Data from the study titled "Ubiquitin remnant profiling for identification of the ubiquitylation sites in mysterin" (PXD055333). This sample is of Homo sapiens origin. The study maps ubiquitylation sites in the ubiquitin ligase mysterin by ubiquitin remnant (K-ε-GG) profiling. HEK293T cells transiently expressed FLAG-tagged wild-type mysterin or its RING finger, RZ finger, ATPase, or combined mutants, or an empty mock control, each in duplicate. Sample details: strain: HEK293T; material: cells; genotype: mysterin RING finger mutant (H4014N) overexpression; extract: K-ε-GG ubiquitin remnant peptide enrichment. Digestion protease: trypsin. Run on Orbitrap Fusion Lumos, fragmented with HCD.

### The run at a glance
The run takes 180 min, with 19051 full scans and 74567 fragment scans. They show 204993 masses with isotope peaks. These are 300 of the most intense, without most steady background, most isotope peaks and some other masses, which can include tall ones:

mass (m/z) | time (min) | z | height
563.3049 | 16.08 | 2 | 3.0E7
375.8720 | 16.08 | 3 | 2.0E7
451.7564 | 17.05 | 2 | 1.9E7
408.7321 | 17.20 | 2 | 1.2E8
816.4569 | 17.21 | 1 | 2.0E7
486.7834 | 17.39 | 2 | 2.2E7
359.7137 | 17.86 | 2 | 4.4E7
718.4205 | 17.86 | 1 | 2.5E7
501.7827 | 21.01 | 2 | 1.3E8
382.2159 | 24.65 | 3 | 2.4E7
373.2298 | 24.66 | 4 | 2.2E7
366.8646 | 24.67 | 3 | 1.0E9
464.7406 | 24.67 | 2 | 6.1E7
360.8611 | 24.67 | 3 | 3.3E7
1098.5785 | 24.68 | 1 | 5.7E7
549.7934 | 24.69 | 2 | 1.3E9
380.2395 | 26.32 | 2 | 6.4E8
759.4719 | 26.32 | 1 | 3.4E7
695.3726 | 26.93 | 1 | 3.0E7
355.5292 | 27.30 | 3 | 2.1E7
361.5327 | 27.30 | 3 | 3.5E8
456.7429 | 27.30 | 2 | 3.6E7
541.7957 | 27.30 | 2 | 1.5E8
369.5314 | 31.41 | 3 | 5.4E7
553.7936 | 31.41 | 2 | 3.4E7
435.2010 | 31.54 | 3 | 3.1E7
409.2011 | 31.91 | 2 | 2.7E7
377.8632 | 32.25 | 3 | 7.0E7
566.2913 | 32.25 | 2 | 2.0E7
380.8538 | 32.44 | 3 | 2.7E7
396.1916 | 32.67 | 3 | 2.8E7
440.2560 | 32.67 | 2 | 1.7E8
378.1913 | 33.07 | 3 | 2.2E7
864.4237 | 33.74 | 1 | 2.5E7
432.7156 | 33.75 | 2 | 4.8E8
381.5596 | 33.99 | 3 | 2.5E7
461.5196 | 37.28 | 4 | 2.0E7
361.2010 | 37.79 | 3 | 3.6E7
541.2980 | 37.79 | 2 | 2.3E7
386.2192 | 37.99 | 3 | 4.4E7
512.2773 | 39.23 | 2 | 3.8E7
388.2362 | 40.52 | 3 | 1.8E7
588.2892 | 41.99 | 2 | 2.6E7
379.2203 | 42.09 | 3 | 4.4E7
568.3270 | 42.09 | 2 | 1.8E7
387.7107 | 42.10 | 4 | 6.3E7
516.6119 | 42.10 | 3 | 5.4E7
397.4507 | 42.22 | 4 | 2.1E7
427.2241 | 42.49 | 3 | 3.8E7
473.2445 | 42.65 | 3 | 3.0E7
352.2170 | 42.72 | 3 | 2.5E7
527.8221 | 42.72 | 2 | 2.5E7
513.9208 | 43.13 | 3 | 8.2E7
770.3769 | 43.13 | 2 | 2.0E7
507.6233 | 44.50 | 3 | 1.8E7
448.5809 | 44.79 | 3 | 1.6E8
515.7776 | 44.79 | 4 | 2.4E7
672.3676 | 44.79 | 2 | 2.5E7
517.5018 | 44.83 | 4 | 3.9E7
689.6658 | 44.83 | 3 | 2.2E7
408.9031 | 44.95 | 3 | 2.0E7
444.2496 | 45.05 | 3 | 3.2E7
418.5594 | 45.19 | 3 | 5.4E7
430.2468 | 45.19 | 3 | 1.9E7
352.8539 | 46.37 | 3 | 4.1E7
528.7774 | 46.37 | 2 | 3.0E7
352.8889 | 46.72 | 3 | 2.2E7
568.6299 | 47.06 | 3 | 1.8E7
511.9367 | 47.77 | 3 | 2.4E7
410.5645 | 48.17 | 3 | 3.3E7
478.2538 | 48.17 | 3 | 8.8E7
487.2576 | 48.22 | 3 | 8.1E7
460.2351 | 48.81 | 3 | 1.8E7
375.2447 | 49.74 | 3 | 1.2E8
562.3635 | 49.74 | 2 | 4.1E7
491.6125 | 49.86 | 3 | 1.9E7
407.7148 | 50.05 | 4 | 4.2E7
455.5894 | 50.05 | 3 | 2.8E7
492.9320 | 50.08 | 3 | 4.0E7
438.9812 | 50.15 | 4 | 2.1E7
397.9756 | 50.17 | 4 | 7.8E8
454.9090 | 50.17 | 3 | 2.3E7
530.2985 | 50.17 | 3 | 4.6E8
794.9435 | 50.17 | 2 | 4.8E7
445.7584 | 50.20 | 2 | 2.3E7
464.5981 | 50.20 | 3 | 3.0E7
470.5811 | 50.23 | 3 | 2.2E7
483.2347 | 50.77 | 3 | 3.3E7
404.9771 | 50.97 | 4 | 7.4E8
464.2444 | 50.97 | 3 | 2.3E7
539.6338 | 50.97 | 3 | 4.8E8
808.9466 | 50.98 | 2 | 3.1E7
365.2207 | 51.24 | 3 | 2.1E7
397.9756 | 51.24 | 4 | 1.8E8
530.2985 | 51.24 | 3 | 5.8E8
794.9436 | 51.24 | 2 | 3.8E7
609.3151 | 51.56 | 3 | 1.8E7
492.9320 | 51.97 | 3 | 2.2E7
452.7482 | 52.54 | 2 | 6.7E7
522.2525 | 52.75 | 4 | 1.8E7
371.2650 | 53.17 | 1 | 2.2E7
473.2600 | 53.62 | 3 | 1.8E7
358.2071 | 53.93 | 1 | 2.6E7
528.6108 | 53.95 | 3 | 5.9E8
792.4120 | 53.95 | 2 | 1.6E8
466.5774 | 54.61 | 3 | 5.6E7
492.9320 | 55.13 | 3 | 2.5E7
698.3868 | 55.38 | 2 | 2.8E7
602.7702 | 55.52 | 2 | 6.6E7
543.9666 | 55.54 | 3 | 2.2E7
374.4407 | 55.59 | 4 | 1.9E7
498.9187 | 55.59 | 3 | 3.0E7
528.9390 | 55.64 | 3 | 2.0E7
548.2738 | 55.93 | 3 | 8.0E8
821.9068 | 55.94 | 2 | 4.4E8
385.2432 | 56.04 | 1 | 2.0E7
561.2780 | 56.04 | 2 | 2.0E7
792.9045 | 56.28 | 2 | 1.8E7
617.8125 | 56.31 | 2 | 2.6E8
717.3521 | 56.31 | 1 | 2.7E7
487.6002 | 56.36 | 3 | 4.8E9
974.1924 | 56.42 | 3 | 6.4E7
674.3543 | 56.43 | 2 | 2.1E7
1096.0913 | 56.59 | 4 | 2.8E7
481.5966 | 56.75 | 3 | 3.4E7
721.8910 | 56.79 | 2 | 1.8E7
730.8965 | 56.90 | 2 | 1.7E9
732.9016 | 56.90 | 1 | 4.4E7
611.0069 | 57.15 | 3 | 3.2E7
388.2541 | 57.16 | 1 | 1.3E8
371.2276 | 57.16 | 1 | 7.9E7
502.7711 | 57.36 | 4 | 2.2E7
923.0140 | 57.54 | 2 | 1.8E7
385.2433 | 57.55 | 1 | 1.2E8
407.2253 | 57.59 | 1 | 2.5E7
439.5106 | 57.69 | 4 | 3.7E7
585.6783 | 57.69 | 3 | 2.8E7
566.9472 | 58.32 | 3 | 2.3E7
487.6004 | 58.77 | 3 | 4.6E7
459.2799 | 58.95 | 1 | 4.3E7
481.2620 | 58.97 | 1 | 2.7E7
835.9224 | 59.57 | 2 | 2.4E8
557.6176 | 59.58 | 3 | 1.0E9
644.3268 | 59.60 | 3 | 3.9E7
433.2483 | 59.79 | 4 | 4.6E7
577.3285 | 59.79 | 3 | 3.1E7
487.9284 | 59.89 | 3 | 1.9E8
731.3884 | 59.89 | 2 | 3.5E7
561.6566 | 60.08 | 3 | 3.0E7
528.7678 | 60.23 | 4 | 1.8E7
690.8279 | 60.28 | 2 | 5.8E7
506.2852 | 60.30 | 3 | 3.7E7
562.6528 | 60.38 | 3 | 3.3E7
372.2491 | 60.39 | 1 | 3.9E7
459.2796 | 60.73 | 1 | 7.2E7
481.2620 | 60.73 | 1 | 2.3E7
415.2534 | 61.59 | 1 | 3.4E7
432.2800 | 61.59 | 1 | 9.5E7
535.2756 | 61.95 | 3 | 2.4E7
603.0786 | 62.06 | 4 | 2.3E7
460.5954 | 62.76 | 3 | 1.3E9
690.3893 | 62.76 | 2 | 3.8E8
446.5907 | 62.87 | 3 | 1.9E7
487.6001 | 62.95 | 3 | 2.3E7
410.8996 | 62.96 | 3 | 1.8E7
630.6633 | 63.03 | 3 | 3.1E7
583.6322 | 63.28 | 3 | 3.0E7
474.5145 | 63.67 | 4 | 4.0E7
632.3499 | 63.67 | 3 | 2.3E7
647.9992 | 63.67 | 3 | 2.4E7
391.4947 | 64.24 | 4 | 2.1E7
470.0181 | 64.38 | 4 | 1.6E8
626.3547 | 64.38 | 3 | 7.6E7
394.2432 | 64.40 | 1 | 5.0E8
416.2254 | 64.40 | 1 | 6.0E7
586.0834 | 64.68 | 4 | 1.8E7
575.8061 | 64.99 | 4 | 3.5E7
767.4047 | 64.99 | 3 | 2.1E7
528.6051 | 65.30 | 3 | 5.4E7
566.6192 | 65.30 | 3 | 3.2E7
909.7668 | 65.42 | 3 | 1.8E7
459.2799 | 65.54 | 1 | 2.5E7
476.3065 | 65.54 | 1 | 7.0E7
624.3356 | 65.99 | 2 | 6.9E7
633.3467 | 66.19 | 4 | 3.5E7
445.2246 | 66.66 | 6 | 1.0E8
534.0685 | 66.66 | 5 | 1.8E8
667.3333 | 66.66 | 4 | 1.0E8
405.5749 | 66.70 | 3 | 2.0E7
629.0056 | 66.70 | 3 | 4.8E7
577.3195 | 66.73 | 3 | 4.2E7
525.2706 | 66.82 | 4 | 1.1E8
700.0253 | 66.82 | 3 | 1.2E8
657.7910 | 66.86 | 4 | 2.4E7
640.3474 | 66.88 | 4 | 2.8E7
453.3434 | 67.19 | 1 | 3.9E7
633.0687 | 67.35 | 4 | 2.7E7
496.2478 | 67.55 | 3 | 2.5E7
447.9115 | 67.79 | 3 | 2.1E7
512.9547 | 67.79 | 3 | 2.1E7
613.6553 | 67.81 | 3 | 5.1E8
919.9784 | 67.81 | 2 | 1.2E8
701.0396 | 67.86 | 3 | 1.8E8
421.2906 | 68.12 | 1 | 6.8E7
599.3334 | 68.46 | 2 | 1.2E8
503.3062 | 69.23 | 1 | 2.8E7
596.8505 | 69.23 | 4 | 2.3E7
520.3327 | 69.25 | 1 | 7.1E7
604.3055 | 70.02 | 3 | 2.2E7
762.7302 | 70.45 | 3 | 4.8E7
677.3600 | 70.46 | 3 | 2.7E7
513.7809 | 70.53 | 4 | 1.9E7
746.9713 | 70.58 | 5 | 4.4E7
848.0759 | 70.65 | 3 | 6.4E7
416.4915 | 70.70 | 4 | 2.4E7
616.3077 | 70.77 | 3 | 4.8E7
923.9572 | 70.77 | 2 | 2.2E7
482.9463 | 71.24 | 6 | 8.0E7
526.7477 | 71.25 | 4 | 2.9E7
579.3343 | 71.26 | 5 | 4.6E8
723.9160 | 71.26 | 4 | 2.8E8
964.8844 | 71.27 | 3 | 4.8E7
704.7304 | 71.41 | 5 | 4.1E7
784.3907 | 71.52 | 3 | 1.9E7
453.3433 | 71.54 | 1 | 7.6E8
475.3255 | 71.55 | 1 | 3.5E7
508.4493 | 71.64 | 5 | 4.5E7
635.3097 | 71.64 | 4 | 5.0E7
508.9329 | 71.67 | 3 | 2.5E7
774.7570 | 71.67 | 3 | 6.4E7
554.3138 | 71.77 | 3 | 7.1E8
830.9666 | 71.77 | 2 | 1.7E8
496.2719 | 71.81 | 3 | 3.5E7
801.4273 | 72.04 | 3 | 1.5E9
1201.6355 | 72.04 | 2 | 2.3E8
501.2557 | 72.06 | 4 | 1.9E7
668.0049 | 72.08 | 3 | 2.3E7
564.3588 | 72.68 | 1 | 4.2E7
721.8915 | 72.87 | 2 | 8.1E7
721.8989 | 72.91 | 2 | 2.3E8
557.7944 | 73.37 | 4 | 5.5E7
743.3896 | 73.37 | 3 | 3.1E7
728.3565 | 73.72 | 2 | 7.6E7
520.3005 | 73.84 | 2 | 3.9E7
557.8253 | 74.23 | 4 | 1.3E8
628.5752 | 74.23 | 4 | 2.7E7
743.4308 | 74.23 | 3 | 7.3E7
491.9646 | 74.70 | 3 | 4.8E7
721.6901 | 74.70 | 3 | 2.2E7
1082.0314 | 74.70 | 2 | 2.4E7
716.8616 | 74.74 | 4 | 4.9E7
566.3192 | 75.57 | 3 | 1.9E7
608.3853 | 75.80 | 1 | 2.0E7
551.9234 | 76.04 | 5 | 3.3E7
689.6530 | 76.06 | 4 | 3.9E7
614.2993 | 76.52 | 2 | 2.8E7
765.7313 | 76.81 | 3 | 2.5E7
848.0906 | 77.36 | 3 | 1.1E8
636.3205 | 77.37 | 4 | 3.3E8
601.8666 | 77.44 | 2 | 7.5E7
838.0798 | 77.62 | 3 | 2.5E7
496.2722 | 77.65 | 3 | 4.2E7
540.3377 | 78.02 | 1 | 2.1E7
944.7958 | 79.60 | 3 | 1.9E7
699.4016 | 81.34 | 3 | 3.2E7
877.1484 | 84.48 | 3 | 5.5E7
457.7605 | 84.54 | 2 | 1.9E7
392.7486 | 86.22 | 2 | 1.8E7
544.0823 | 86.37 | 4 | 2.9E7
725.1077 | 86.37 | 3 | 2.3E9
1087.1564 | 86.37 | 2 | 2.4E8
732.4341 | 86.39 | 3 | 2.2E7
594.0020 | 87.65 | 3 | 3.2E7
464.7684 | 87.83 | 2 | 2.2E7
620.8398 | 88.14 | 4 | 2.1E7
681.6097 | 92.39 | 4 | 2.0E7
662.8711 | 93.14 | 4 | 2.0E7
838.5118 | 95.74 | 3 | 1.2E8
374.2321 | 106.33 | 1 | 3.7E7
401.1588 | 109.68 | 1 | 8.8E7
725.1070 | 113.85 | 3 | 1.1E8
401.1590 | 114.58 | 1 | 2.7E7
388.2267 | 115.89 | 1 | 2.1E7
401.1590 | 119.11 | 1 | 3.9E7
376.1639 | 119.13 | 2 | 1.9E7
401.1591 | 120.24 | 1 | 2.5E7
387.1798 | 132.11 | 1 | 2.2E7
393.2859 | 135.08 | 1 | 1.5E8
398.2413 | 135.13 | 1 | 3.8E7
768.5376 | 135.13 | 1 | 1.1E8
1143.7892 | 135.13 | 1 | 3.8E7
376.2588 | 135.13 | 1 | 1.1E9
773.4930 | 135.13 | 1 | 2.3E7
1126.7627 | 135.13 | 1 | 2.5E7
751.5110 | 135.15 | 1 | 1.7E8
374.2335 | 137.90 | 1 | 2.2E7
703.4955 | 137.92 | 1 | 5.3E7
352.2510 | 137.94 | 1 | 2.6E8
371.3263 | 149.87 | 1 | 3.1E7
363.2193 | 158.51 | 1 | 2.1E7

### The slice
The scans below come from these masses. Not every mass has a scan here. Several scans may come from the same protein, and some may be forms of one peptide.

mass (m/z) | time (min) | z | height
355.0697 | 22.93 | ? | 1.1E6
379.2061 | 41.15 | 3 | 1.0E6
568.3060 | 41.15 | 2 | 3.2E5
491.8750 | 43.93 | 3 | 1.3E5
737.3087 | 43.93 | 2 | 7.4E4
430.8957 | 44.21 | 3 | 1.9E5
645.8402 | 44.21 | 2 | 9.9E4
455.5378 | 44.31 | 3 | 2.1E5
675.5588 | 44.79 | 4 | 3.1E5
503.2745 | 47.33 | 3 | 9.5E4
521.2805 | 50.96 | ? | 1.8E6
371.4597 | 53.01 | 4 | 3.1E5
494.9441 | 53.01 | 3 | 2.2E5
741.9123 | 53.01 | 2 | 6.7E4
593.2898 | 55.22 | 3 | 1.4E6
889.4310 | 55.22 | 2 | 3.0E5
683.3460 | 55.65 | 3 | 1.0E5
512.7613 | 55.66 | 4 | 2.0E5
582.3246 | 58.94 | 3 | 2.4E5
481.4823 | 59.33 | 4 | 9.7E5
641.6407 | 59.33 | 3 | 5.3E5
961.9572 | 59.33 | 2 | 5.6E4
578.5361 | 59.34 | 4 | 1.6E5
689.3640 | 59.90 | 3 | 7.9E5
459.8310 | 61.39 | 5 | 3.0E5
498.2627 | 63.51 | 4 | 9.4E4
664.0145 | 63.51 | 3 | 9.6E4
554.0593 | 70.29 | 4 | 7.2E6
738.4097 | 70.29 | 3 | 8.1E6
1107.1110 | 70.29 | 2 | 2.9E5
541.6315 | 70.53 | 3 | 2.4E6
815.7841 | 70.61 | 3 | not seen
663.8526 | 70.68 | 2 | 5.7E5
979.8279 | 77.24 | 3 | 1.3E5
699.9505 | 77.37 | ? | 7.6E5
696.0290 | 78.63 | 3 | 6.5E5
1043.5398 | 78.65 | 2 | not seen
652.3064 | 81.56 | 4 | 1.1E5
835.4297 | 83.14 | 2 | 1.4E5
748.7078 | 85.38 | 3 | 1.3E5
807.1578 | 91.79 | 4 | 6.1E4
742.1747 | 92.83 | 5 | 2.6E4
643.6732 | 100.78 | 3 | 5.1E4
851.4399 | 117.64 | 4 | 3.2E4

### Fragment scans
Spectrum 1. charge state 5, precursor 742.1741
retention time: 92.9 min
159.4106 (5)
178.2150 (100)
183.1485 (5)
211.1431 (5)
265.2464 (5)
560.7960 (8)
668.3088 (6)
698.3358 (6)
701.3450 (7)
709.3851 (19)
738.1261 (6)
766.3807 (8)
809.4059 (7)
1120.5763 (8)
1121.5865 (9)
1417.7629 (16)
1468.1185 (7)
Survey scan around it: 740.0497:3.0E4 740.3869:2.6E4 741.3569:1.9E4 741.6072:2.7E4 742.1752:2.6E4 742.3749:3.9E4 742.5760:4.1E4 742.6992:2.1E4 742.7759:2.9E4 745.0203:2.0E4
Putative peptide: HKSDVEIPATVTAFSFEDDTVPLSPLK(+114.04)YMAQR
Estimated confidence: 60%
Next best: other, probability 40%
Interpreted peaks:
- 668.31: y5
- 1120.58: y8 +PLK(+114.04)
- 560.80: y8^2+
- 1417.76: y11 +PLS
- 709.39: y11^2+
- 809.41: b7
- 1121.59: y8 M+1

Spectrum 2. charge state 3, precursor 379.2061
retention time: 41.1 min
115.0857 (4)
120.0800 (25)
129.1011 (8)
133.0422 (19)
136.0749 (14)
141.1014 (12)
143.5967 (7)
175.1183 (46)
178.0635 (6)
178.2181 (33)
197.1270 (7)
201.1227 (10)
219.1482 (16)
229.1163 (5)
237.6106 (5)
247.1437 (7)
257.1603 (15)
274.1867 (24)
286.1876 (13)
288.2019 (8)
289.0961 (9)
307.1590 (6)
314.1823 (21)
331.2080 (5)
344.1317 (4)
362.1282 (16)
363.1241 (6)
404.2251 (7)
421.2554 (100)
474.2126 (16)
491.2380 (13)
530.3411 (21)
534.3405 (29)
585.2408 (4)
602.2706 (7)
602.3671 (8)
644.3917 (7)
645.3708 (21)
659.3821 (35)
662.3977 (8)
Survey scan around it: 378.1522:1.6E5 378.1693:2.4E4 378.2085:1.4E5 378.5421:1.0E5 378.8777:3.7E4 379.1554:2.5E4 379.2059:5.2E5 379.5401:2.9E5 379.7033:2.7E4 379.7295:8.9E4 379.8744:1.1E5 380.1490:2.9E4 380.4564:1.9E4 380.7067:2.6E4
Putative peptide: K(+114.04)AC(+57.02)QIFVR
Estimated confidence: 99%
Interpreted peaks:
- 175.12: y1 +R
- 274.19: y2 +V
- 421.26: y3 +F
- 534.34: y4 +I
- 662.40: y5 +Q
- 314.18: b2 +K(+114.04)A
- 474.21: b3 +C(+57.02)
- 237.61: b3^2+
- 602.27: b4 +Q
- 257.16: y2-NH3
- 404.23: y3-NH3
- 645.37: y5-NH3
- 585.24: b4-NH3
- 286.19: a2
- 219.15: int FV-CO
- 247.14: int FV
- 289.10: int C(+57.02)Q
- 120.08: F immonium
- 133.04: C(cam) immonium

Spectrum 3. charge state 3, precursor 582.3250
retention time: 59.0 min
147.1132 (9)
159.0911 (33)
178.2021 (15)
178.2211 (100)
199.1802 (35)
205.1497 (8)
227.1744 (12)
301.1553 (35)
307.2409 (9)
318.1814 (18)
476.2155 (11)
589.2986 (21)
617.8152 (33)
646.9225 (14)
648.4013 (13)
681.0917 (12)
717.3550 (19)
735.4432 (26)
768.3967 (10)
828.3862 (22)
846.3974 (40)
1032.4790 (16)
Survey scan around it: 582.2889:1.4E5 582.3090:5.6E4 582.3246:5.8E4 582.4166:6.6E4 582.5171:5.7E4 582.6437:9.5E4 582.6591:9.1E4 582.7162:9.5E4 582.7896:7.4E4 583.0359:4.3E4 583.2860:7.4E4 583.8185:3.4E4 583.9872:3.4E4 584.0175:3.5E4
Putative peptide: GPQKDELK(+114.04)SFILQK
Estimated confidence: 80%
Next best: GPQK(+114.04)DELKSFILQK, probability 10%
Too few site-determining ions to place the modification firmly.
Interpreted peaks, taking the likeliest candidate:
- 147.11: y1 +K
- 648.40: y5
- 735.44: y6 +S
- 768.40: b7

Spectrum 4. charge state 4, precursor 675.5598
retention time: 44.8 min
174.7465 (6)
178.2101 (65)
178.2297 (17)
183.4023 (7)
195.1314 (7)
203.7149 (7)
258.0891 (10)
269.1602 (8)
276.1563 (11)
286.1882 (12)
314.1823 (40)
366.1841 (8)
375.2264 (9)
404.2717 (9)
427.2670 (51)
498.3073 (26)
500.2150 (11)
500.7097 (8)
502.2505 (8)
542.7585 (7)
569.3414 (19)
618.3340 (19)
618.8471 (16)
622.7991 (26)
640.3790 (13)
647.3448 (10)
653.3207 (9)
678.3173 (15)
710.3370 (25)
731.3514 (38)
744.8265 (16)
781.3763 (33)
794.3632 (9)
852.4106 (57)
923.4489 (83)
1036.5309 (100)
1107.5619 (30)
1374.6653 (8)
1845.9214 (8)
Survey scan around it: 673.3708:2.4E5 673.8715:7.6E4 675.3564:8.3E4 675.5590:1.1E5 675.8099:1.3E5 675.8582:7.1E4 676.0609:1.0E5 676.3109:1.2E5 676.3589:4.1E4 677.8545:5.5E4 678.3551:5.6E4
Putative peptide: LC(+57.02)HK(+114.04)GEC(+57.02)LVDEPC(+57.02)KQPC(+57.02)TTPR
Estimated confidence: 90%
Interpreted peaks:
- 731.35: y6
- 366.18: y6^2+
- 622.80: y10^2+
- 744.83: y12^2+ +DE
- 794.36: y13^2+ +V
- 653.32: b4
- 710.34: b5 +G
- 500.22: b7^2+ +EC(+57.02)
- 678.32: y11-H2O^2+

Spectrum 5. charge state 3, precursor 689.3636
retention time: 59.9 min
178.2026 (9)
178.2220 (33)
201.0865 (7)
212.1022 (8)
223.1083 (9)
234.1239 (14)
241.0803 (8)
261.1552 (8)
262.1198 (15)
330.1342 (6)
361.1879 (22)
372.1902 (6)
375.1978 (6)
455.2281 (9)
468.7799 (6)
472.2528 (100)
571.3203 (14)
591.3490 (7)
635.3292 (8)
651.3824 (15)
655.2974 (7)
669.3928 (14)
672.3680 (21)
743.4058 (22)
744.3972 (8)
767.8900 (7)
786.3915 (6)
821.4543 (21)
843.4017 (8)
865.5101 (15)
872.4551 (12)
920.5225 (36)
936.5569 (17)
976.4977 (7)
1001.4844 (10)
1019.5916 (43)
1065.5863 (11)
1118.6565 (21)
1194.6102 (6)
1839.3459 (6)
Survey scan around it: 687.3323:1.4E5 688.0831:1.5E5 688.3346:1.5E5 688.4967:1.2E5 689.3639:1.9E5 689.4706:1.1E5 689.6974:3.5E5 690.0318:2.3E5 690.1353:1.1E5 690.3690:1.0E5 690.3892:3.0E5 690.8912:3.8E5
Putative peptide: EK(+114.04)LIAPVAEEEATVPNNK
Estimated confidence: 99%
Interpreted peaks:
- 261.16: y2 +NK
- 375.20: y3 +N
- 472.25: y4 +P
- 571.32: y5 +V
- 672.37: y6 +T
- 743.41: y7 +A
- 872.46: y8 +E
- 1001.48: y9 +E
- 372.19: b2 +EK(+114.04)
- 669.39: b5 +LIA
- 865.51: b7 +PV
- 936.56: b8 +A
- 468.78: b8^2+
- 1065.59: b9 +E
- 455.23: y4-NH3
- 651.38: b5-H2O
- 201.09: int AE
- 212.10: int PN
- 655.30: int PVAEEE

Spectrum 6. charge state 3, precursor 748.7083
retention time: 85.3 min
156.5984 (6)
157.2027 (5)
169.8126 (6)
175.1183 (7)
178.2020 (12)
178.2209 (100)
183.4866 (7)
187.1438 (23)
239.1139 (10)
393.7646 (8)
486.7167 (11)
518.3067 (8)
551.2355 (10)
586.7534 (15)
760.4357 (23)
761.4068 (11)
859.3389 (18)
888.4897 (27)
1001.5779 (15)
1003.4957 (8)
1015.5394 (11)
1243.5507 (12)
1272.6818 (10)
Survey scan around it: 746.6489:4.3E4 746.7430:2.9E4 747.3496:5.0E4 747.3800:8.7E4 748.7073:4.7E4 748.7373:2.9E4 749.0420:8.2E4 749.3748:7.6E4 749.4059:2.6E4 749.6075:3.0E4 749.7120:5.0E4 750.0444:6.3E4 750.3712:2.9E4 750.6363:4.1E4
Putative peptide: HTPESC(+57.02)FIEAAIQELK(+114.04)TR
Estimated confidence: 99%
Interpreted peaks:
- 175.12: y1 +R
- 518.31: y3 +K(+114.04)T
- 760.44: y5 +EL
- 888.49: y6 +Q
- 1001.58: y7 +I
- 1272.68: y10 +EAA
- 1003.50: y16^2+
- 239.11: b2 +HT
- 859.34: b7
- 486.72: b8^2+ +I
- 551.24: b9^2+ +E
- 586.75: b10^2+ +A
- 1243.55: b11 +A

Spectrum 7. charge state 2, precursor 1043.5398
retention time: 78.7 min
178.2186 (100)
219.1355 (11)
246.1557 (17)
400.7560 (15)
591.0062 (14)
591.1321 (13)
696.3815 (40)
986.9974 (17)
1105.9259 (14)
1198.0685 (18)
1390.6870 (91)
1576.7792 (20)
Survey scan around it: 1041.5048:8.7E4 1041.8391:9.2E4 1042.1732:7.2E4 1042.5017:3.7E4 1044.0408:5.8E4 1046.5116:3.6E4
Putative peptide: LPGK(+114.04)WPFSLSEQQLDAR
Estimated confidence: 90%
Interpreted peaks:
- 246.16: y2 +AR
- 1390.69: y12
- 1576.78: y13 +W
- 987.00: y16^2+ +PGK(+114.04)
- 696.38: b5

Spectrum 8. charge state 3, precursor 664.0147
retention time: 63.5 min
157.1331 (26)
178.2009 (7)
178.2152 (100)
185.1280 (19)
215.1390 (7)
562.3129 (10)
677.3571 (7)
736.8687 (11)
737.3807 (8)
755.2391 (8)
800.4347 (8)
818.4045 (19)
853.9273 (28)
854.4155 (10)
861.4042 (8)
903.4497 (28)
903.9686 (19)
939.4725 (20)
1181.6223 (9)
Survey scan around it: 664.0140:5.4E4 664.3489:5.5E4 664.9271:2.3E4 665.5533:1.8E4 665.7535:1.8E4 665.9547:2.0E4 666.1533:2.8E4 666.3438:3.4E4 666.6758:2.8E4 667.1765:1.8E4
Putative peptide: ALVAYYQK(+114.04)YVDEASKK
Estimated confidence: 99%
Interpreted peaks:
- 562.31: y5
- 677.36: y6 +D
- 939.47: y8 +YV
- 1181.62: y9 +K(+114.04)
- 736.87: y11^2+ +YQ
- 818.40: y12^2+ +Y
- 853.93: y13^2+ +A
- 903.45: y14^2+ +V
- 185.13: b2 +AL
- 157.13: a2

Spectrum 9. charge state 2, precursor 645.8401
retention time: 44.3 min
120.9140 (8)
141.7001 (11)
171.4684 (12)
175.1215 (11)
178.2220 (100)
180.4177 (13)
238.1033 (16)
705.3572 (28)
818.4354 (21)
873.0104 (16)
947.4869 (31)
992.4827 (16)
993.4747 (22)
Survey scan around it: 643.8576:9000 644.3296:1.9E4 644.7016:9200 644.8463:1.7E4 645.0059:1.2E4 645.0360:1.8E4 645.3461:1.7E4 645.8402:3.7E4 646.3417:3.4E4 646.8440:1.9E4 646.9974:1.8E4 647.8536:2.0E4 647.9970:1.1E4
Putative peptide: TK(+114.04)ELPC(+57.02)TSLK
Estimated confidence: 90%
Interpreted peaks:
- 705.36: y6
- 818.44: y7 +L
- 947.49: y8 +E

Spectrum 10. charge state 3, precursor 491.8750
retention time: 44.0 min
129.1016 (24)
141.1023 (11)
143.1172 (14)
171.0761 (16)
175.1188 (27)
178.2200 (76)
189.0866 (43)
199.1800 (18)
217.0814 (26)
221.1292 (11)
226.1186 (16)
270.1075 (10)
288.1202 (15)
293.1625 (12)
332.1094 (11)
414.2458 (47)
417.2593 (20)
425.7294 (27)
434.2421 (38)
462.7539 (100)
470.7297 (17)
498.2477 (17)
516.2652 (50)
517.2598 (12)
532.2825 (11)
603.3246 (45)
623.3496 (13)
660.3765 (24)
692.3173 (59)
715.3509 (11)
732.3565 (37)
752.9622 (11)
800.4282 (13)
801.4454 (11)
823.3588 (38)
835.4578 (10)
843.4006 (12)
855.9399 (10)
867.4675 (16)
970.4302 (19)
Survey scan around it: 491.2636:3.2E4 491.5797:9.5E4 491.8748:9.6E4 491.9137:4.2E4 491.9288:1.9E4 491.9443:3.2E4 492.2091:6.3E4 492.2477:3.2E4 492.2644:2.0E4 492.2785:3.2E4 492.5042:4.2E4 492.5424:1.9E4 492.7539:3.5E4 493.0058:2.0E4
Putative peptide: SEDATFMC(+57.02)DK(+114.04)R
Estimated confidence: 99%
Interpreted peaks:
- 175.12: y1 +R
- 417.26: y2 +K(+114.04)
- 532.28: y3 +D
- 692.32: y4 +C(+57.02)
- 823.36: y5 +M
- 970.43: y6 +F
- 217.08: b2 +SE
- 332.11: b3 +D
- 189.09: a2
- 270.11: int DAT-H2O
- 288.12: int DAT

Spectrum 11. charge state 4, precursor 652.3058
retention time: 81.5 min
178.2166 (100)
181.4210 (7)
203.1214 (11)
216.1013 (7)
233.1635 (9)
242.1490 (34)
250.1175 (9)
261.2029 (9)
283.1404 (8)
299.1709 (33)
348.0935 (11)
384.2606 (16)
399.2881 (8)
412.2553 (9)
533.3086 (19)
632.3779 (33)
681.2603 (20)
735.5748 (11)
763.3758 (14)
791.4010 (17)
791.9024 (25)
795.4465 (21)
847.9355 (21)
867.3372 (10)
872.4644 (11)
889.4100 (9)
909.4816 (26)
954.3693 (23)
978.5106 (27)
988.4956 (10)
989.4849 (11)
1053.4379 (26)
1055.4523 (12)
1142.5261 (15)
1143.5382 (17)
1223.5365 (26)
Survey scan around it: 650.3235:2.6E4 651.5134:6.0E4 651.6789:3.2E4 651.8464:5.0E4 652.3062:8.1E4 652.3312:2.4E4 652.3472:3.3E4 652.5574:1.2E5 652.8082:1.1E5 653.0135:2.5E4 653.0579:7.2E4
Putative peptide: none found

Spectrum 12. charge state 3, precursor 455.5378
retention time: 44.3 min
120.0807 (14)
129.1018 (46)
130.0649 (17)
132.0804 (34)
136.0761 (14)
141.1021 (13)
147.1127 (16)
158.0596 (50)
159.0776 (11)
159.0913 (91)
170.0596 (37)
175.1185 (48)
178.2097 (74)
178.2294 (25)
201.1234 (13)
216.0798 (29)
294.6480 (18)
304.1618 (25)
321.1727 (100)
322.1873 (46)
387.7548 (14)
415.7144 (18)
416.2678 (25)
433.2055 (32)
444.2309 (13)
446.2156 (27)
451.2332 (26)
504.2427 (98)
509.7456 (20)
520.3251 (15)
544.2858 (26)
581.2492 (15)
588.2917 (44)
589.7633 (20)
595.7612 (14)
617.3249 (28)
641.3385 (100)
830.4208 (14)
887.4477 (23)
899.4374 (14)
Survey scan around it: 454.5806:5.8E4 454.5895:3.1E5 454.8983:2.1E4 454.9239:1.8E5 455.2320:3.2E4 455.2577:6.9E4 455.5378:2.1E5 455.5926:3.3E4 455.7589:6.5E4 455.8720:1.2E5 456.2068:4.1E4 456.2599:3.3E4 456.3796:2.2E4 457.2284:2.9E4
Putative peptide: WC(+57.02)MGK(+114.04)HEFR
Estimated confidence: 99%
Interpreted peaks:
- 175.12: y1 +R
- 322.19: y2 +F
- 451.23: y3 +E
- 588.29: y4 +H
- 294.65: y4^2+
- 830.42: y5 +K(+114.04)
- 415.71: y5^2+
- 887.45: y6 +G
- 444.23: y6^2+
- 509.75: y7^2+ +M
- 589.76: y8^2+ +C(+57.02)
- 581.25: y8-NH3^2+
- 120.08: F immonium
- 159.09: W immonium

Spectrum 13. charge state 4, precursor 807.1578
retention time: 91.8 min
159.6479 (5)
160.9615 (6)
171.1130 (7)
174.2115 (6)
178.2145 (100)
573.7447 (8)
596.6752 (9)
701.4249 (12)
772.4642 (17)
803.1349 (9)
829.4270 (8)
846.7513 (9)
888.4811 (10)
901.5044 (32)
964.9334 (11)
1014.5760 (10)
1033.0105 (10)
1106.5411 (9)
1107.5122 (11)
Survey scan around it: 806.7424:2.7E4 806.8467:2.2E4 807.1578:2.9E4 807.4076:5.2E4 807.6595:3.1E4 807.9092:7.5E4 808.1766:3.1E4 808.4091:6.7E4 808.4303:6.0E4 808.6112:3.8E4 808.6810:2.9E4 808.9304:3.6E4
Putative peptide: VALEQQLAEEK(+114.04)HTPESC(+57.02)FIEAAIQELK
Estimated confidence: 60%
Next best: other, probability 40%
Interpreted peaks:
- 701.42: y6
- 772.46: y7 +A
- 901.50: y8 +E
- 1014.58: y9 +I
- 171.11: b2 +VA
- 1033.01: b17^2+
- 1106.54: b18^2+ +F

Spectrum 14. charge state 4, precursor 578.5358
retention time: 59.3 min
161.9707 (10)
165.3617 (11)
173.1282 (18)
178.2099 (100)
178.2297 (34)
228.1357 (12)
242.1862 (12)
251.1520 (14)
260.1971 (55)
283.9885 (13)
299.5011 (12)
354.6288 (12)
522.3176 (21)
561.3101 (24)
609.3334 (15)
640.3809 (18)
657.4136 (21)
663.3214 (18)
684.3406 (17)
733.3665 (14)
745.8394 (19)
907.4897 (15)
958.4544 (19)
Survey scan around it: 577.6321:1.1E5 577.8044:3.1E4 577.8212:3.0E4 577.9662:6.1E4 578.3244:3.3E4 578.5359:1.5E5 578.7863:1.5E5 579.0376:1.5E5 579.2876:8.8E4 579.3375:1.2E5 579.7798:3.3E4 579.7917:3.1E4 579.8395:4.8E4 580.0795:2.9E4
Putative peptide: M(+15.99)LK(+114.04)DKFNEC(+57.02)GHVLYADIK
Estimated confidence: 30%
Next best: M(+15.99)LKDK(+114.04)FNEC(+57.02)GHVLYADIK, probability 30%; other, probability 40%
Too few site-determining ions to place the modification firmly.
Interpreted peaks, taking the likeliest candidate:
- 260.20: y2 +IK
- 609.33: y5 +YAD
- 684.34: y16^3+
- 745.84: b11^2+
- 242.19: y2-H2O

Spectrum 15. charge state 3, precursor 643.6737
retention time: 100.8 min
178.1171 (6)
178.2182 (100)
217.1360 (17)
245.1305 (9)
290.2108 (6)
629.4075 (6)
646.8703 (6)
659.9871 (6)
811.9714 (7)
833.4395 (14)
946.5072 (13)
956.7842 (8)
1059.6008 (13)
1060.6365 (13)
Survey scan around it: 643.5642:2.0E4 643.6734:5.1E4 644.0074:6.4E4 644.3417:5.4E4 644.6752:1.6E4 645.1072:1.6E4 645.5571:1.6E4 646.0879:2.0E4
Putative peptide: MLIDFSYLLSK(+114.04)VEEK
Estimated confidence: 85%
Next best: other, probability 15%
Interpreted peaks:
- 833.44: y6
- 946.51: y7 +L
- 1059.60: y8 +L
- 245.13: b2 +ML
- 217.14: a2

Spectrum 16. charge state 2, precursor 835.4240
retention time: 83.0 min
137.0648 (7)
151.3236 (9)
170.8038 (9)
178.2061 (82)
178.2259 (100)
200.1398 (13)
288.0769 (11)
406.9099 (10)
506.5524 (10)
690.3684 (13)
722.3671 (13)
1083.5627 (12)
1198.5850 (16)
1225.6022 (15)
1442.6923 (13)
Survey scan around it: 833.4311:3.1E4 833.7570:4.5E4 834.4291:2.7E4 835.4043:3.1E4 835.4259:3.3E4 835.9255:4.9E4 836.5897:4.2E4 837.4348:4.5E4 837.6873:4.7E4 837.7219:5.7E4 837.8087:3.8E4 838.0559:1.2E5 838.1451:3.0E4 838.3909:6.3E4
Putative peptide: NLPFDFTWK(+114.04)M(+15.99)LK
Estimated confidence: 75%
Next best: NLPFDFTWKM(+15.99)LK(+114.04), probability 15%
Too few site-determining ions to place the modification firmly.
Interpreted peaks, taking the likeliest candidate:
- 1083.56: y7
- 1198.59: y8 +D
- 1442.69: y10 +PF
- 200.14: a2

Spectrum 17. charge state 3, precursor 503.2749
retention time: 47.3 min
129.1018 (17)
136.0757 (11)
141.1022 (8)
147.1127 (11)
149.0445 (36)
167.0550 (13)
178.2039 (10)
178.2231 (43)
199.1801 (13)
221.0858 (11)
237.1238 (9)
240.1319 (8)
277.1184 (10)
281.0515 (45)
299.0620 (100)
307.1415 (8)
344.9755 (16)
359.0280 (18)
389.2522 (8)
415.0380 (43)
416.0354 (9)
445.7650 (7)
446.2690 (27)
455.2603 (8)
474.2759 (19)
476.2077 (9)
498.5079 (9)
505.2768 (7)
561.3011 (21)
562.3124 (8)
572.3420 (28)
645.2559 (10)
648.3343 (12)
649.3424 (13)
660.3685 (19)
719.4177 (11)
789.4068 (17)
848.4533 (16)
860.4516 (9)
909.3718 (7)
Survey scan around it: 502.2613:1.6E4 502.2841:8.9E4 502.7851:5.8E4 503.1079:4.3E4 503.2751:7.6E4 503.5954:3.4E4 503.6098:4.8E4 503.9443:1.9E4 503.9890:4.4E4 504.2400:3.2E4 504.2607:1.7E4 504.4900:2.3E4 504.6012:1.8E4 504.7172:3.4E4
Putative peptide: KGSISVFEVDGK(+114.04)K
Estimated confidence: 98%
Interpreted peaks:
- 147.11: y1 +K
- 389.25: y2 +K(+114.04)
- 446.27: y3 +G
- 561.30: y4 +D
- 660.37: y5 +V
- 789.41: y6 +E
- 572.34: b6
- 719.42: b7 +F
- 848.45: b8 +E
- 129.10: y1-H2O
- 455.26: b5-H2O

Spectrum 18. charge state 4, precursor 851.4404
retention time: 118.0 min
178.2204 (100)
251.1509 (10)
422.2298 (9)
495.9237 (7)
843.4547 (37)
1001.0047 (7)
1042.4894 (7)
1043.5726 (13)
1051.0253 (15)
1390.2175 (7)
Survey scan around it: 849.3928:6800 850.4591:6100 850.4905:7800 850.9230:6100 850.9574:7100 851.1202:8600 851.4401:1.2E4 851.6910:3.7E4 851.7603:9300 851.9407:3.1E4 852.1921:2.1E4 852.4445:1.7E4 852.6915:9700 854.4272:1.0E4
Putative peptide: IHPVSTMVK(+114.04)GMYGIENEVFLSLPC(+57.02)ILNAR
Estimated confidence: 60%
Next best: other, probability 40%
Interpreted peaks:
- 843.45: y7
- 422.23: y7^2+
- 1043.57: y9 +SL
- 251.15: b2 +IH

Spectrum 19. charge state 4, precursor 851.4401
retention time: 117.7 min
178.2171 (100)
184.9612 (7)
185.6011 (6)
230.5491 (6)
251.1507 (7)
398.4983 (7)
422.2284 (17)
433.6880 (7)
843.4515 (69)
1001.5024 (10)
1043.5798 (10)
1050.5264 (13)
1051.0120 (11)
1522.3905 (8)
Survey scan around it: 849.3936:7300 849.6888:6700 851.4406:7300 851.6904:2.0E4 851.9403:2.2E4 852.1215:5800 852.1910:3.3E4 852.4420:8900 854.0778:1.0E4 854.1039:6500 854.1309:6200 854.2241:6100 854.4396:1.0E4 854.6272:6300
Putative peptide: IHPVSTMVK(+114.04)GMYGIENEVFLSLPC(+57.02)ILNAR
Estimated confidence: 60%
Next best: other, probability 40%
Interpreted peaks:
- 843.45: y7
- 422.23: y7^2+
- 1043.58: y9 +SL
- 251.15: b2 +IH
- 1050.53: b18^2+

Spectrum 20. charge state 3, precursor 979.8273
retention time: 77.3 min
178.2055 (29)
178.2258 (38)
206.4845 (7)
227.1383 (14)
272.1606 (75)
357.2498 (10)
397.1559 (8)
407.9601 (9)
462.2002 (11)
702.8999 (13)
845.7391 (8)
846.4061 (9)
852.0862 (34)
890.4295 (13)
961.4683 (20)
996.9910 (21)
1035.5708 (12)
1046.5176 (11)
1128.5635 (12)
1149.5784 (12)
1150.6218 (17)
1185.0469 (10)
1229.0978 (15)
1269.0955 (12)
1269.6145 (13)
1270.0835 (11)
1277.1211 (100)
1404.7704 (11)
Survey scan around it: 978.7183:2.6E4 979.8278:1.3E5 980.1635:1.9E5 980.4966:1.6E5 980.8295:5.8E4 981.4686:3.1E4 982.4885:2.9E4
Putative peptide: TGLIPSNYVAEQAESIDNPLHEAAK(+114.04)R
Estimated confidence: 60%
Next best: other, probability 40%
Interpreted peaks:
- 1035.57: y8
- 961.47: y16^2+
- 996.99: y17^2+ +A
- 1046.52: y18^2+ +V
- 1277.12: y22^2+
- 272.16: b3 +TGL
- 1128.56: b11-NH3
- 462.20: int PSNY

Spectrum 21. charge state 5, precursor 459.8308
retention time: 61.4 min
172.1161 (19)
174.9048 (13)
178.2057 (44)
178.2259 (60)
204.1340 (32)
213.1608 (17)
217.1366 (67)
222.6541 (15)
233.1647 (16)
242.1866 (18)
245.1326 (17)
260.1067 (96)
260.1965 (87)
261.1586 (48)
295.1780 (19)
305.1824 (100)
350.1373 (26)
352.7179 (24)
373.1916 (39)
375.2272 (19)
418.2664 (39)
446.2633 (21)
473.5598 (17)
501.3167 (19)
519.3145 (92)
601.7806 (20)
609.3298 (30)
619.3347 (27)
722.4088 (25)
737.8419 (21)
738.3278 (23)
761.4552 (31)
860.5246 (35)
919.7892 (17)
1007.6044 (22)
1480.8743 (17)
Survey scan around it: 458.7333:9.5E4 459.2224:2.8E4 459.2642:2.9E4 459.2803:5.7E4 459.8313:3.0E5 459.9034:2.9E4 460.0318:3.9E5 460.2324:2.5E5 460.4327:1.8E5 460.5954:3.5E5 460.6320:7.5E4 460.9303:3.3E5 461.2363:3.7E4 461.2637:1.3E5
Putative peptide: MLK(+114.04)DKFNEC(+57.02)GHVLYADIK
Estimated confidence: 50%
Next best: MLKDK(+114.04)FNEC(+57.02)GHVLYADIK, probability 35%
Too few site-determining ions to place the modification firmly.
Interpreted peaks, taking the likeliest candidate:
- 260.20: y2 +IK
- 375.23: y3 +D
- 446.26: y4 +A
- 609.33: y5 +Y
- 722.41: y6 +L
- 473.56: y12^3+
- 245.13: b2 +ML
- 737.84: b11^2+
- 242.19: y2-H2O
- 217.14: a2
- 350.14: int YAD

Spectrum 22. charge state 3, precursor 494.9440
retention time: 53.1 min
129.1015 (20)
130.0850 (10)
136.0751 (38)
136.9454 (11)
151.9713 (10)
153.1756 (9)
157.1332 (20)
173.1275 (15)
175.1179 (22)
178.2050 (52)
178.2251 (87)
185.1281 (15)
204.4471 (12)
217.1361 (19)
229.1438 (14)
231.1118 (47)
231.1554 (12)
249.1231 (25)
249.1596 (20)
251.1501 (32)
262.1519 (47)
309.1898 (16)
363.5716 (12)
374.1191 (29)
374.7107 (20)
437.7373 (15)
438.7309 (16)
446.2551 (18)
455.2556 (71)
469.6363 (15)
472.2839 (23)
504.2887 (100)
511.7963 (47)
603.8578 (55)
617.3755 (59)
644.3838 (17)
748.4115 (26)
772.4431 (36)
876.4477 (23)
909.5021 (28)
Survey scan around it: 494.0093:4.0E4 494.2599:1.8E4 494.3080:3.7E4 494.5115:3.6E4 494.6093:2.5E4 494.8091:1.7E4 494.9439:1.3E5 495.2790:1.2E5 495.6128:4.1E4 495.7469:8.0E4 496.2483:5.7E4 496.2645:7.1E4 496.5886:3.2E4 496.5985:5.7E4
Putative peptide: EFAILHQNLK(+114.04)R
Estimated confidence: 99%
Interpreted peaks:
- 175.12: y1 +R
- 644.38: y4 +NLK(+114.04)
- 772.44: y5 +Q
- 909.50: y6 +H
- 455.26: y6^2+
- 511.80: y7^2+ +L
- 603.86: y9^2+ +AI
- 249.12: a2

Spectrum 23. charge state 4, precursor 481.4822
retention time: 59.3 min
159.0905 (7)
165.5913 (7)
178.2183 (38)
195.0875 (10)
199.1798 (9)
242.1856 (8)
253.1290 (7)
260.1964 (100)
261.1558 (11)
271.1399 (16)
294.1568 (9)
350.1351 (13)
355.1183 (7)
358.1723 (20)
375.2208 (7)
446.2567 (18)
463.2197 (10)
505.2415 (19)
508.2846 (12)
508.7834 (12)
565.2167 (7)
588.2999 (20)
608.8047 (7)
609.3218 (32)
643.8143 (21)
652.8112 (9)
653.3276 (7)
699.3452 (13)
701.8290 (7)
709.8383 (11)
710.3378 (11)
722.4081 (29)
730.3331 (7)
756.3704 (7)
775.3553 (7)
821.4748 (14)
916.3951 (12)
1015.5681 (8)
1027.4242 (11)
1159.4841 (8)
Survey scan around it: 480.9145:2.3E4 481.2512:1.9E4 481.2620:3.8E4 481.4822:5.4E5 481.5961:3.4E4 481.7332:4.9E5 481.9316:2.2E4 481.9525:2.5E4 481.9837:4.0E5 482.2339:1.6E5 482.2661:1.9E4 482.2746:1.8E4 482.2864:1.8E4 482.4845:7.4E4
Putative peptide: DK(+114.04)FNEC(+57.02)GHVLYADIK
Estimated confidence: 99%
Interpreted peaks:
- 260.20: y2 +IK
- 375.22: y3 +D
- 446.26: y4 +A
- 609.32: y5 +Y
- 722.41: y6 +L
- 821.47: y7 +V
- 1015.57: y9 +GH
- 508.28: y9^2+
- 588.30: y10^2+ +C(+57.02)
- 652.81: y11^2+ +E
- 709.84: y12^2+ +N
- 358.17: b2 +DK(+114.04)
- 505.24: b3 +F
- 242.19: y2-H2O
- 643.81: y11-H2O^2+
- 730.33: b11-H2O^2+
- 195.09: int GH
- 294.16: int GHV
- 350.14: int YAD
- 355.12: int C(+57.02)GH
- 463.22: int LYAD
- 508.78: y9^2+ M+1
- 710.34: y12^2+ M+1

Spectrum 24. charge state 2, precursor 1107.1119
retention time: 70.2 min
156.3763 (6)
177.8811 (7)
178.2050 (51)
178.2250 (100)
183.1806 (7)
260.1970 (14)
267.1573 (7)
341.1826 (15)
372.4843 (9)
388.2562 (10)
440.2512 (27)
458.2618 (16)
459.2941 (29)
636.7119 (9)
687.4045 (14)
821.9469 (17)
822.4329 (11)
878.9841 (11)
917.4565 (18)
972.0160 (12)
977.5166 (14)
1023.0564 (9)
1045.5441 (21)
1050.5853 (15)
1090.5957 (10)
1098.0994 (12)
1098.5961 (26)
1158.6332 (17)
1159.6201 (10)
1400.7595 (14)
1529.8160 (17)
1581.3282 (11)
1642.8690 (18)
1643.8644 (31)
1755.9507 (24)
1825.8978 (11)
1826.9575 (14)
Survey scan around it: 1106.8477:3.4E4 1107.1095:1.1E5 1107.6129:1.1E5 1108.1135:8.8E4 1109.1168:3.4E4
Putative peptide: GLTSVINQK(+114.04)LKDDEVAQLK
Estimated confidence: 99%
Interpreted peaks:
- 260.20: y2 +LK
- 388.26: y3 +Q
- 459.29: y4 +A
- 687.40: y6 +EV
- 917.46: y8 +DD
- 1045.54: y9 +K
- 1158.63: y10 +L
- 1400.76: y11 +K(+114.04)
- 1642.87: y13 +NQ
- 821.95: y13^2+
- 1755.95: y14 +I
- 458.26: b5
- 977.52: b17^2+
- 341.18: b4-H2O
- 440.25: b5-H2O
- 1098.10: precursor-H2O^2+
- 1098.60: precursor-NH3^2+
- 1643.86: y13 M+1

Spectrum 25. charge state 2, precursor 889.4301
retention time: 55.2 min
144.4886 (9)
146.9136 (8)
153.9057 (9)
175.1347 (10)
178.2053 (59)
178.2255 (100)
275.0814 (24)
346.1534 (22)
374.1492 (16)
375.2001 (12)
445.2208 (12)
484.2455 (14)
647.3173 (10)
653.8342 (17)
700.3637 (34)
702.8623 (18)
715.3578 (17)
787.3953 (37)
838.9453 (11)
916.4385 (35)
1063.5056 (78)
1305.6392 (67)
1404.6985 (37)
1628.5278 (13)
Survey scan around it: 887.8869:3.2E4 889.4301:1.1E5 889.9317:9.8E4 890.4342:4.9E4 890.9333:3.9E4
Putative peptide: GC(+57.02)GVVK(+114.04)FESPEVAER
Estimated confidence: 99%
Interpreted peaks:
- 375.20: y3 +AER
- 700.36: y6 +PEV
- 787.40: y7 +S
- 916.44: y8 +E
- 1063.51: y9 +F
- 1305.64: y10 +K(+114.04)
- 702.86: y11^2+ +V
- 275.08: b3 +GC(+57.02)G
- 374.15: b4 +V
- 715.36: b6 +VK(+114.04)
- 346.15: a4

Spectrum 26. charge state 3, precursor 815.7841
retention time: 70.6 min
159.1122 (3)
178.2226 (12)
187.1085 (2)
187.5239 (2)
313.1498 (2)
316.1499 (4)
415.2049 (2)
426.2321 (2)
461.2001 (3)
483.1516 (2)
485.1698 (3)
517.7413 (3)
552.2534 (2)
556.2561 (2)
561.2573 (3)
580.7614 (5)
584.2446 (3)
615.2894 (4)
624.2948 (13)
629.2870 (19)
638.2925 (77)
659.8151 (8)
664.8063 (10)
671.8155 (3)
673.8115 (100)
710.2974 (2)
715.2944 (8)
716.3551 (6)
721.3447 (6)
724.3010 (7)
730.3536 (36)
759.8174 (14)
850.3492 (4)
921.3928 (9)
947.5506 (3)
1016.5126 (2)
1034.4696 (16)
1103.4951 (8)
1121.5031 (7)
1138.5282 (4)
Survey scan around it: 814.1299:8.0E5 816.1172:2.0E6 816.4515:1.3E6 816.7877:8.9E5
Putative peptide: unassigned

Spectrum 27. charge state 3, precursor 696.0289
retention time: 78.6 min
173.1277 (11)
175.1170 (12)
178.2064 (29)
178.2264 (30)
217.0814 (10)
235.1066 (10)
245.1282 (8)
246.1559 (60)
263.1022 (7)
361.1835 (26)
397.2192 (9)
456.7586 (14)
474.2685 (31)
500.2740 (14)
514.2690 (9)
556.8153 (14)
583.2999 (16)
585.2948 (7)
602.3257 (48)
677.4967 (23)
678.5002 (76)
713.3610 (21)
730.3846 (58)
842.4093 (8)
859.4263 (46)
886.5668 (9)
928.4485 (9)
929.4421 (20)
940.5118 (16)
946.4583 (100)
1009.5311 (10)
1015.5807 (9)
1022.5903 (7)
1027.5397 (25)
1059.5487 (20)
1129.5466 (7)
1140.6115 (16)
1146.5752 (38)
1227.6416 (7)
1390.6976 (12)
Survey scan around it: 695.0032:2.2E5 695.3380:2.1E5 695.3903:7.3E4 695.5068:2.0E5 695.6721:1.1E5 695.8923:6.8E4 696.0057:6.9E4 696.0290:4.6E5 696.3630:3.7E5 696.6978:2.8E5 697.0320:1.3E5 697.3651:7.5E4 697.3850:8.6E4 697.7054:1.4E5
Putative peptide: LPGK(+114.04)WPFSLSEQQLDAR
Estimated confidence: 99%
Interpreted peaks:
- 175.12: y1 +R
- 246.16: y2 +A
- 361.18: y3 +D
- 474.27: y4 +L
- 602.33: y5 +Q
- 730.38: y6 +Q
- 859.43: y7 +E
- 946.46: y8 +S
- 1059.55: y9 +L
- 1146.58: y10 +S
- 1390.70: y12 +PF
- 397.22: b6^2+
- 940.51: b7 +F
- 1027.54: b8 +S
- 514.27: b8^2+
- 1140.61: b9 +L
- 1227.64: b10 +S
- 585.29: y5-NH3
- 713.36: y6-NH3
- 842.41: y7-NH3
- 928.45: y8-H2O
- 929.44: y8-NH3
- 1129.55: y10-NH3
- 1009.53: b8-H2O
- 217.08: int SE
- 235.11: int FS
- 245.13: int PF
- 583.30: int PGK(+114.04)W

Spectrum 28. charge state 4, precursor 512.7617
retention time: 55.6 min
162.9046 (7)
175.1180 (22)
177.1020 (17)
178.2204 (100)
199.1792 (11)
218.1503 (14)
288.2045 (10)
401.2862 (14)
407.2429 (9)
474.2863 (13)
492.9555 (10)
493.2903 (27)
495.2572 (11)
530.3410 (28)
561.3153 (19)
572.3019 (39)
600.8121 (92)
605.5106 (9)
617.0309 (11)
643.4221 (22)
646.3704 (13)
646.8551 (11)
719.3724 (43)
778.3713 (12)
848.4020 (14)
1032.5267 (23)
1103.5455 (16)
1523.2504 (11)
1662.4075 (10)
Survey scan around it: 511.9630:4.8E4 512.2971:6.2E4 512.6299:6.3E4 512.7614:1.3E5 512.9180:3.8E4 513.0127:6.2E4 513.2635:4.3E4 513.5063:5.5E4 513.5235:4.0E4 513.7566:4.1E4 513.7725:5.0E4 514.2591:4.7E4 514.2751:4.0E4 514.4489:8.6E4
Putative peptide: KGTVEGFEPADNK(+114.04)C(+57.02)LLR
Estimated confidence: 99%
Interpreted peaks:
- 175.12: y1 +R
- 288.20: y2 +L
- 401.29: y3 +L
- 561.32: y4 +C(+57.02)
- 1032.53: y7 +DNK(+114.04)
- 1103.55: y8 +A
- 600.81: y9^2+ +P
- 572.30: b6
- 719.37: b7 +F
- 848.40: b8 +E

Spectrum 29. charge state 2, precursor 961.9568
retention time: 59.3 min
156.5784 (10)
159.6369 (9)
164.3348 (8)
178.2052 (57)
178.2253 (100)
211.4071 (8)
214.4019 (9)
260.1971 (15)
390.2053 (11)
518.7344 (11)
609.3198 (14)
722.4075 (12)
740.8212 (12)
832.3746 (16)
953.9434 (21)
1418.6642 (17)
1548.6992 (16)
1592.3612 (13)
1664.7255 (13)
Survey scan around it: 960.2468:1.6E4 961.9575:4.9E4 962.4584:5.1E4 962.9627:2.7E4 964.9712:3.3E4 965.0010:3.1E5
Same neutral mass as scan 23, in a different charge state and at about the same time. Shared peaks include that scan's y2, y5 and y6.
Putative peptide: DK(+114.04)FNEC(+57.02)GHVLYADIK
Estimated confidence: 90%
Interpreted peaks:
- 260.20: y2 +IK
- 609.32: y5 +YAD
- 722.41: y6 +L
- 1418.66: y12
- 1548.70: b12
- 832.37: b13^2+ +D

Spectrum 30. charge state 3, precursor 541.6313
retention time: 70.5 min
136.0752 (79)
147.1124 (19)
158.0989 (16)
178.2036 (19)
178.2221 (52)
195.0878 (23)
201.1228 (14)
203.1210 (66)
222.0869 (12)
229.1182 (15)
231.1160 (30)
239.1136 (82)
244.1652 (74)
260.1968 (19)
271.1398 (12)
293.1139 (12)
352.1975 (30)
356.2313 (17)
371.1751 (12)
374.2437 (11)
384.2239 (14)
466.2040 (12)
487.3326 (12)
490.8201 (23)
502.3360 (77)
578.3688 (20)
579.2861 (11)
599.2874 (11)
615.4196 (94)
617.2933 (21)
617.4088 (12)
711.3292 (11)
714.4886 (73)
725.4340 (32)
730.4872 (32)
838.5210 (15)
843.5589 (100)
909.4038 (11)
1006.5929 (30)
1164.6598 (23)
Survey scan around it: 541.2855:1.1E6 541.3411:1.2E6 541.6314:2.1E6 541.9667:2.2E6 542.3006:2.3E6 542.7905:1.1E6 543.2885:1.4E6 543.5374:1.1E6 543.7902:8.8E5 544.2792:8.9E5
Putative peptide: MVVESAYEVIK(+114.04)LK
Estimated confidence: 99%
Interpreted peaks:
- 147.11: y1 +K
- 260.20: y2 +L
- 502.34: y3 +K(+114.04)
- 615.42: y4 +I
- 714.49: y5 +V
- 1006.59: y7 +YE
- 1164.66: y9 +SA
- 231.12: b2 +MV
- 617.29: b6
- 909.40: b8 +YE
- 599.29: b6-H2O
- 203.12: a2
- 201.12: int VE-CO
- 229.12: int VE
- 293.11: int YE
- 356.23: int IK(+114.04)
- 136.08: Y immonium

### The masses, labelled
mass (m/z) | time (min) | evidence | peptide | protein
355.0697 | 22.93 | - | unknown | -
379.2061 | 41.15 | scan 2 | K(+114.04)AC(+57.02)QIFVR | HNRNPM
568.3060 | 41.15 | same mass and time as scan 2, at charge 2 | K(+114.04)AC(+57.02)QIFVR | HNRNPM
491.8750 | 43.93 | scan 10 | SEDATFMC(+57.02)DK(+114.04)R | NFX1
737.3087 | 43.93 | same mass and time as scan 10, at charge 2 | SEDATFMC(+57.02)DK(+114.04)R | NFX1
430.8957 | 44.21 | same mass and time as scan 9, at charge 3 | TK(+114.04)ELPC(+57.02)TSLK | NFX1
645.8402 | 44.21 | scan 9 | TK(+114.04)ELPC(+57.02)TSLK | NFX1
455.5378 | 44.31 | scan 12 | WC(+57.02)MGK(+114.04)HEFR | NFX1
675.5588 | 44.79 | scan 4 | LC(+57.02)HK(+114.04)GEC(+57.02)LVDEPC(+57.02)KQPC(+57.02)TTPR | NFX1
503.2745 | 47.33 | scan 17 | KGSISVFEVDGK(+114.04)K | KAT7
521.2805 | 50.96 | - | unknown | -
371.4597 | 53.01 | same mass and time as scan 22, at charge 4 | EFAILHQNLK(+114.04)R | SNX27
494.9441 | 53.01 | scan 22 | EFAILHQNLK(+114.04)R | SNX27
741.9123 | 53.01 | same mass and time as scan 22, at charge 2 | EFAILHQNLK(+114.04)R | SNX27
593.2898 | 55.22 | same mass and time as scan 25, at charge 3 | GC(+57.02)GVVK(+114.04)FESPEVAER | HNRNPM
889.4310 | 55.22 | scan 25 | GC(+57.02)GVVK(+114.04)FESPEVAER | HNRNPM
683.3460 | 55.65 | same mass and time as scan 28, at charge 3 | KGTVEGFEPADNK(+114.04)C(+57.02)LLR | SRP14
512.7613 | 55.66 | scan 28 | KGTVEGFEPADNK(+114.04)C(+57.02)LLR | SRP14
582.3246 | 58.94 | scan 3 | GPQKDELK(+114.04)SFILQK (site uncertain) | CUEDC2
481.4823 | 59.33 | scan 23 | DK(+114.04)FNEC(+57.02)GHVLYADIK | HNRNPM
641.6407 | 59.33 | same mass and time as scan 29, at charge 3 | DK(+114.04)FNEC(+57.02)GHVLYADIK | HNRNPM
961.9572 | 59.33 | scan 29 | DK(+114.04)FNEC(+57.02)GHVLYADIK | HNRNPM
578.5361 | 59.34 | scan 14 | M(+15.99)LK(+114.04)DKFNEC(+57.02)GHVLYADIK (only a guess) | HNRNPM, if the peptide is right
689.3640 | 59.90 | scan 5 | EK(+114.04)LIAPVAEEEATVPNNK | LDHB
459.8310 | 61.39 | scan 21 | MLK(+114.04)DKFNEC(+57.02)GHVLYADIK (site uncertain) | HNRNPM
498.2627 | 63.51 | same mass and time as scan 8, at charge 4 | ALVAYYQK(+114.04)YVDEASKK | RPS16
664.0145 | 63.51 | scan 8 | ALVAYYQK(+114.04)YVDEASKK | RPS16
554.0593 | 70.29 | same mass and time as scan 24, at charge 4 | GLTSVINQK(+114.04)LKDDEVAQLK | LDHB
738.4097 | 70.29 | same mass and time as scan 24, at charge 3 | GLTSVINQK(+114.04)LKDDEVAQLK | LDHB
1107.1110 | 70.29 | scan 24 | GLTSVINQK(+114.04)LKDDEVAQLK | LDHB
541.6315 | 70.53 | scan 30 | MVVESAYEVIK(+114.04)LK | LDHB
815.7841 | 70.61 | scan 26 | unknown | -
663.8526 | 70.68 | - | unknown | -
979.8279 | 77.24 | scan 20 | TGLIPSNYVAEQAESIDNPLHEAAK(+114.04)R (uncertain) | OSTF1, if the peptide is right
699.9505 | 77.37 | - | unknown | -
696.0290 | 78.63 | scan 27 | LPGK(+114.04)WPFSLSEQQLDAR | SNX27
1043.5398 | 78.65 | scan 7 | LPGK(+114.04)WPFSLSEQQLDAR | SNX27
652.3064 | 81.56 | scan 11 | unknown | -
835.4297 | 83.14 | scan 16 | NLPFDFTWK(+114.04)M(+15.99)LK (site uncertain) | HNRNPM
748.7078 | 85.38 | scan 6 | HTPESC(+57.02)FIEAAIQELK(+114.04)TR | RNF10
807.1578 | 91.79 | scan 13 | VALEQQLAEEK(+114.04)HTPESC(+57.02)FIEAAIQELK (uncertain) | RNF10, if the peptide is right
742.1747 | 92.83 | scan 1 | HKSDVEIPATVTAFSFEDDTVPLSPLK(+114.04)YMAQR (uncertain) | ADD3, if the peptide is right
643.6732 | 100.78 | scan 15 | MLIDFSYLLSK(+114.04)VEEK | KAT7
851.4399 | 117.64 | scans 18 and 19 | IHPVSTMVK(+114.04)GMYGIENEVFLSLPC(+57.02)ILNAR (uncertain) | LDHB, if the peptide is right

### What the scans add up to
- Scans 2, 16, 21, 23, 25 and 29: 5 peptides of Heterogeneous nuclear ribonucleoprotein M (HNRNPM, P52272). These scans cover residues 651-685 and 693-707 of its 730 residues. Scan 14 may belong here too.
- Scans 4, 9, 10 and 12: 4 peptides of Transcriptional repressor NF-X1 (NFX1, Q12986). These scans cover residues 667-687, 802-810 and 840-860 of its 1120 residues.
- Scans 5, 24 and 30: 3 peptides of L-lactate dehydrogenase B chain (LDHB, P07195). These scans cover residues 6-23, 234-246 and 300-318 of its 334 residues. Scans 18 and 19 may belong here too.
- Scans 7, 22 and 27: 2 peptides of Sorting nexin-27 (SNX27, Q96L92). These scans cover residues 199-209 and 219-235 of its 541 residues.
- Scans 15 and 17: 2 peptides of Histone acetyltransferase KAT7 (KAT7, O95251). These scans cover residues 401-413 and 489-503 of its 611 residues.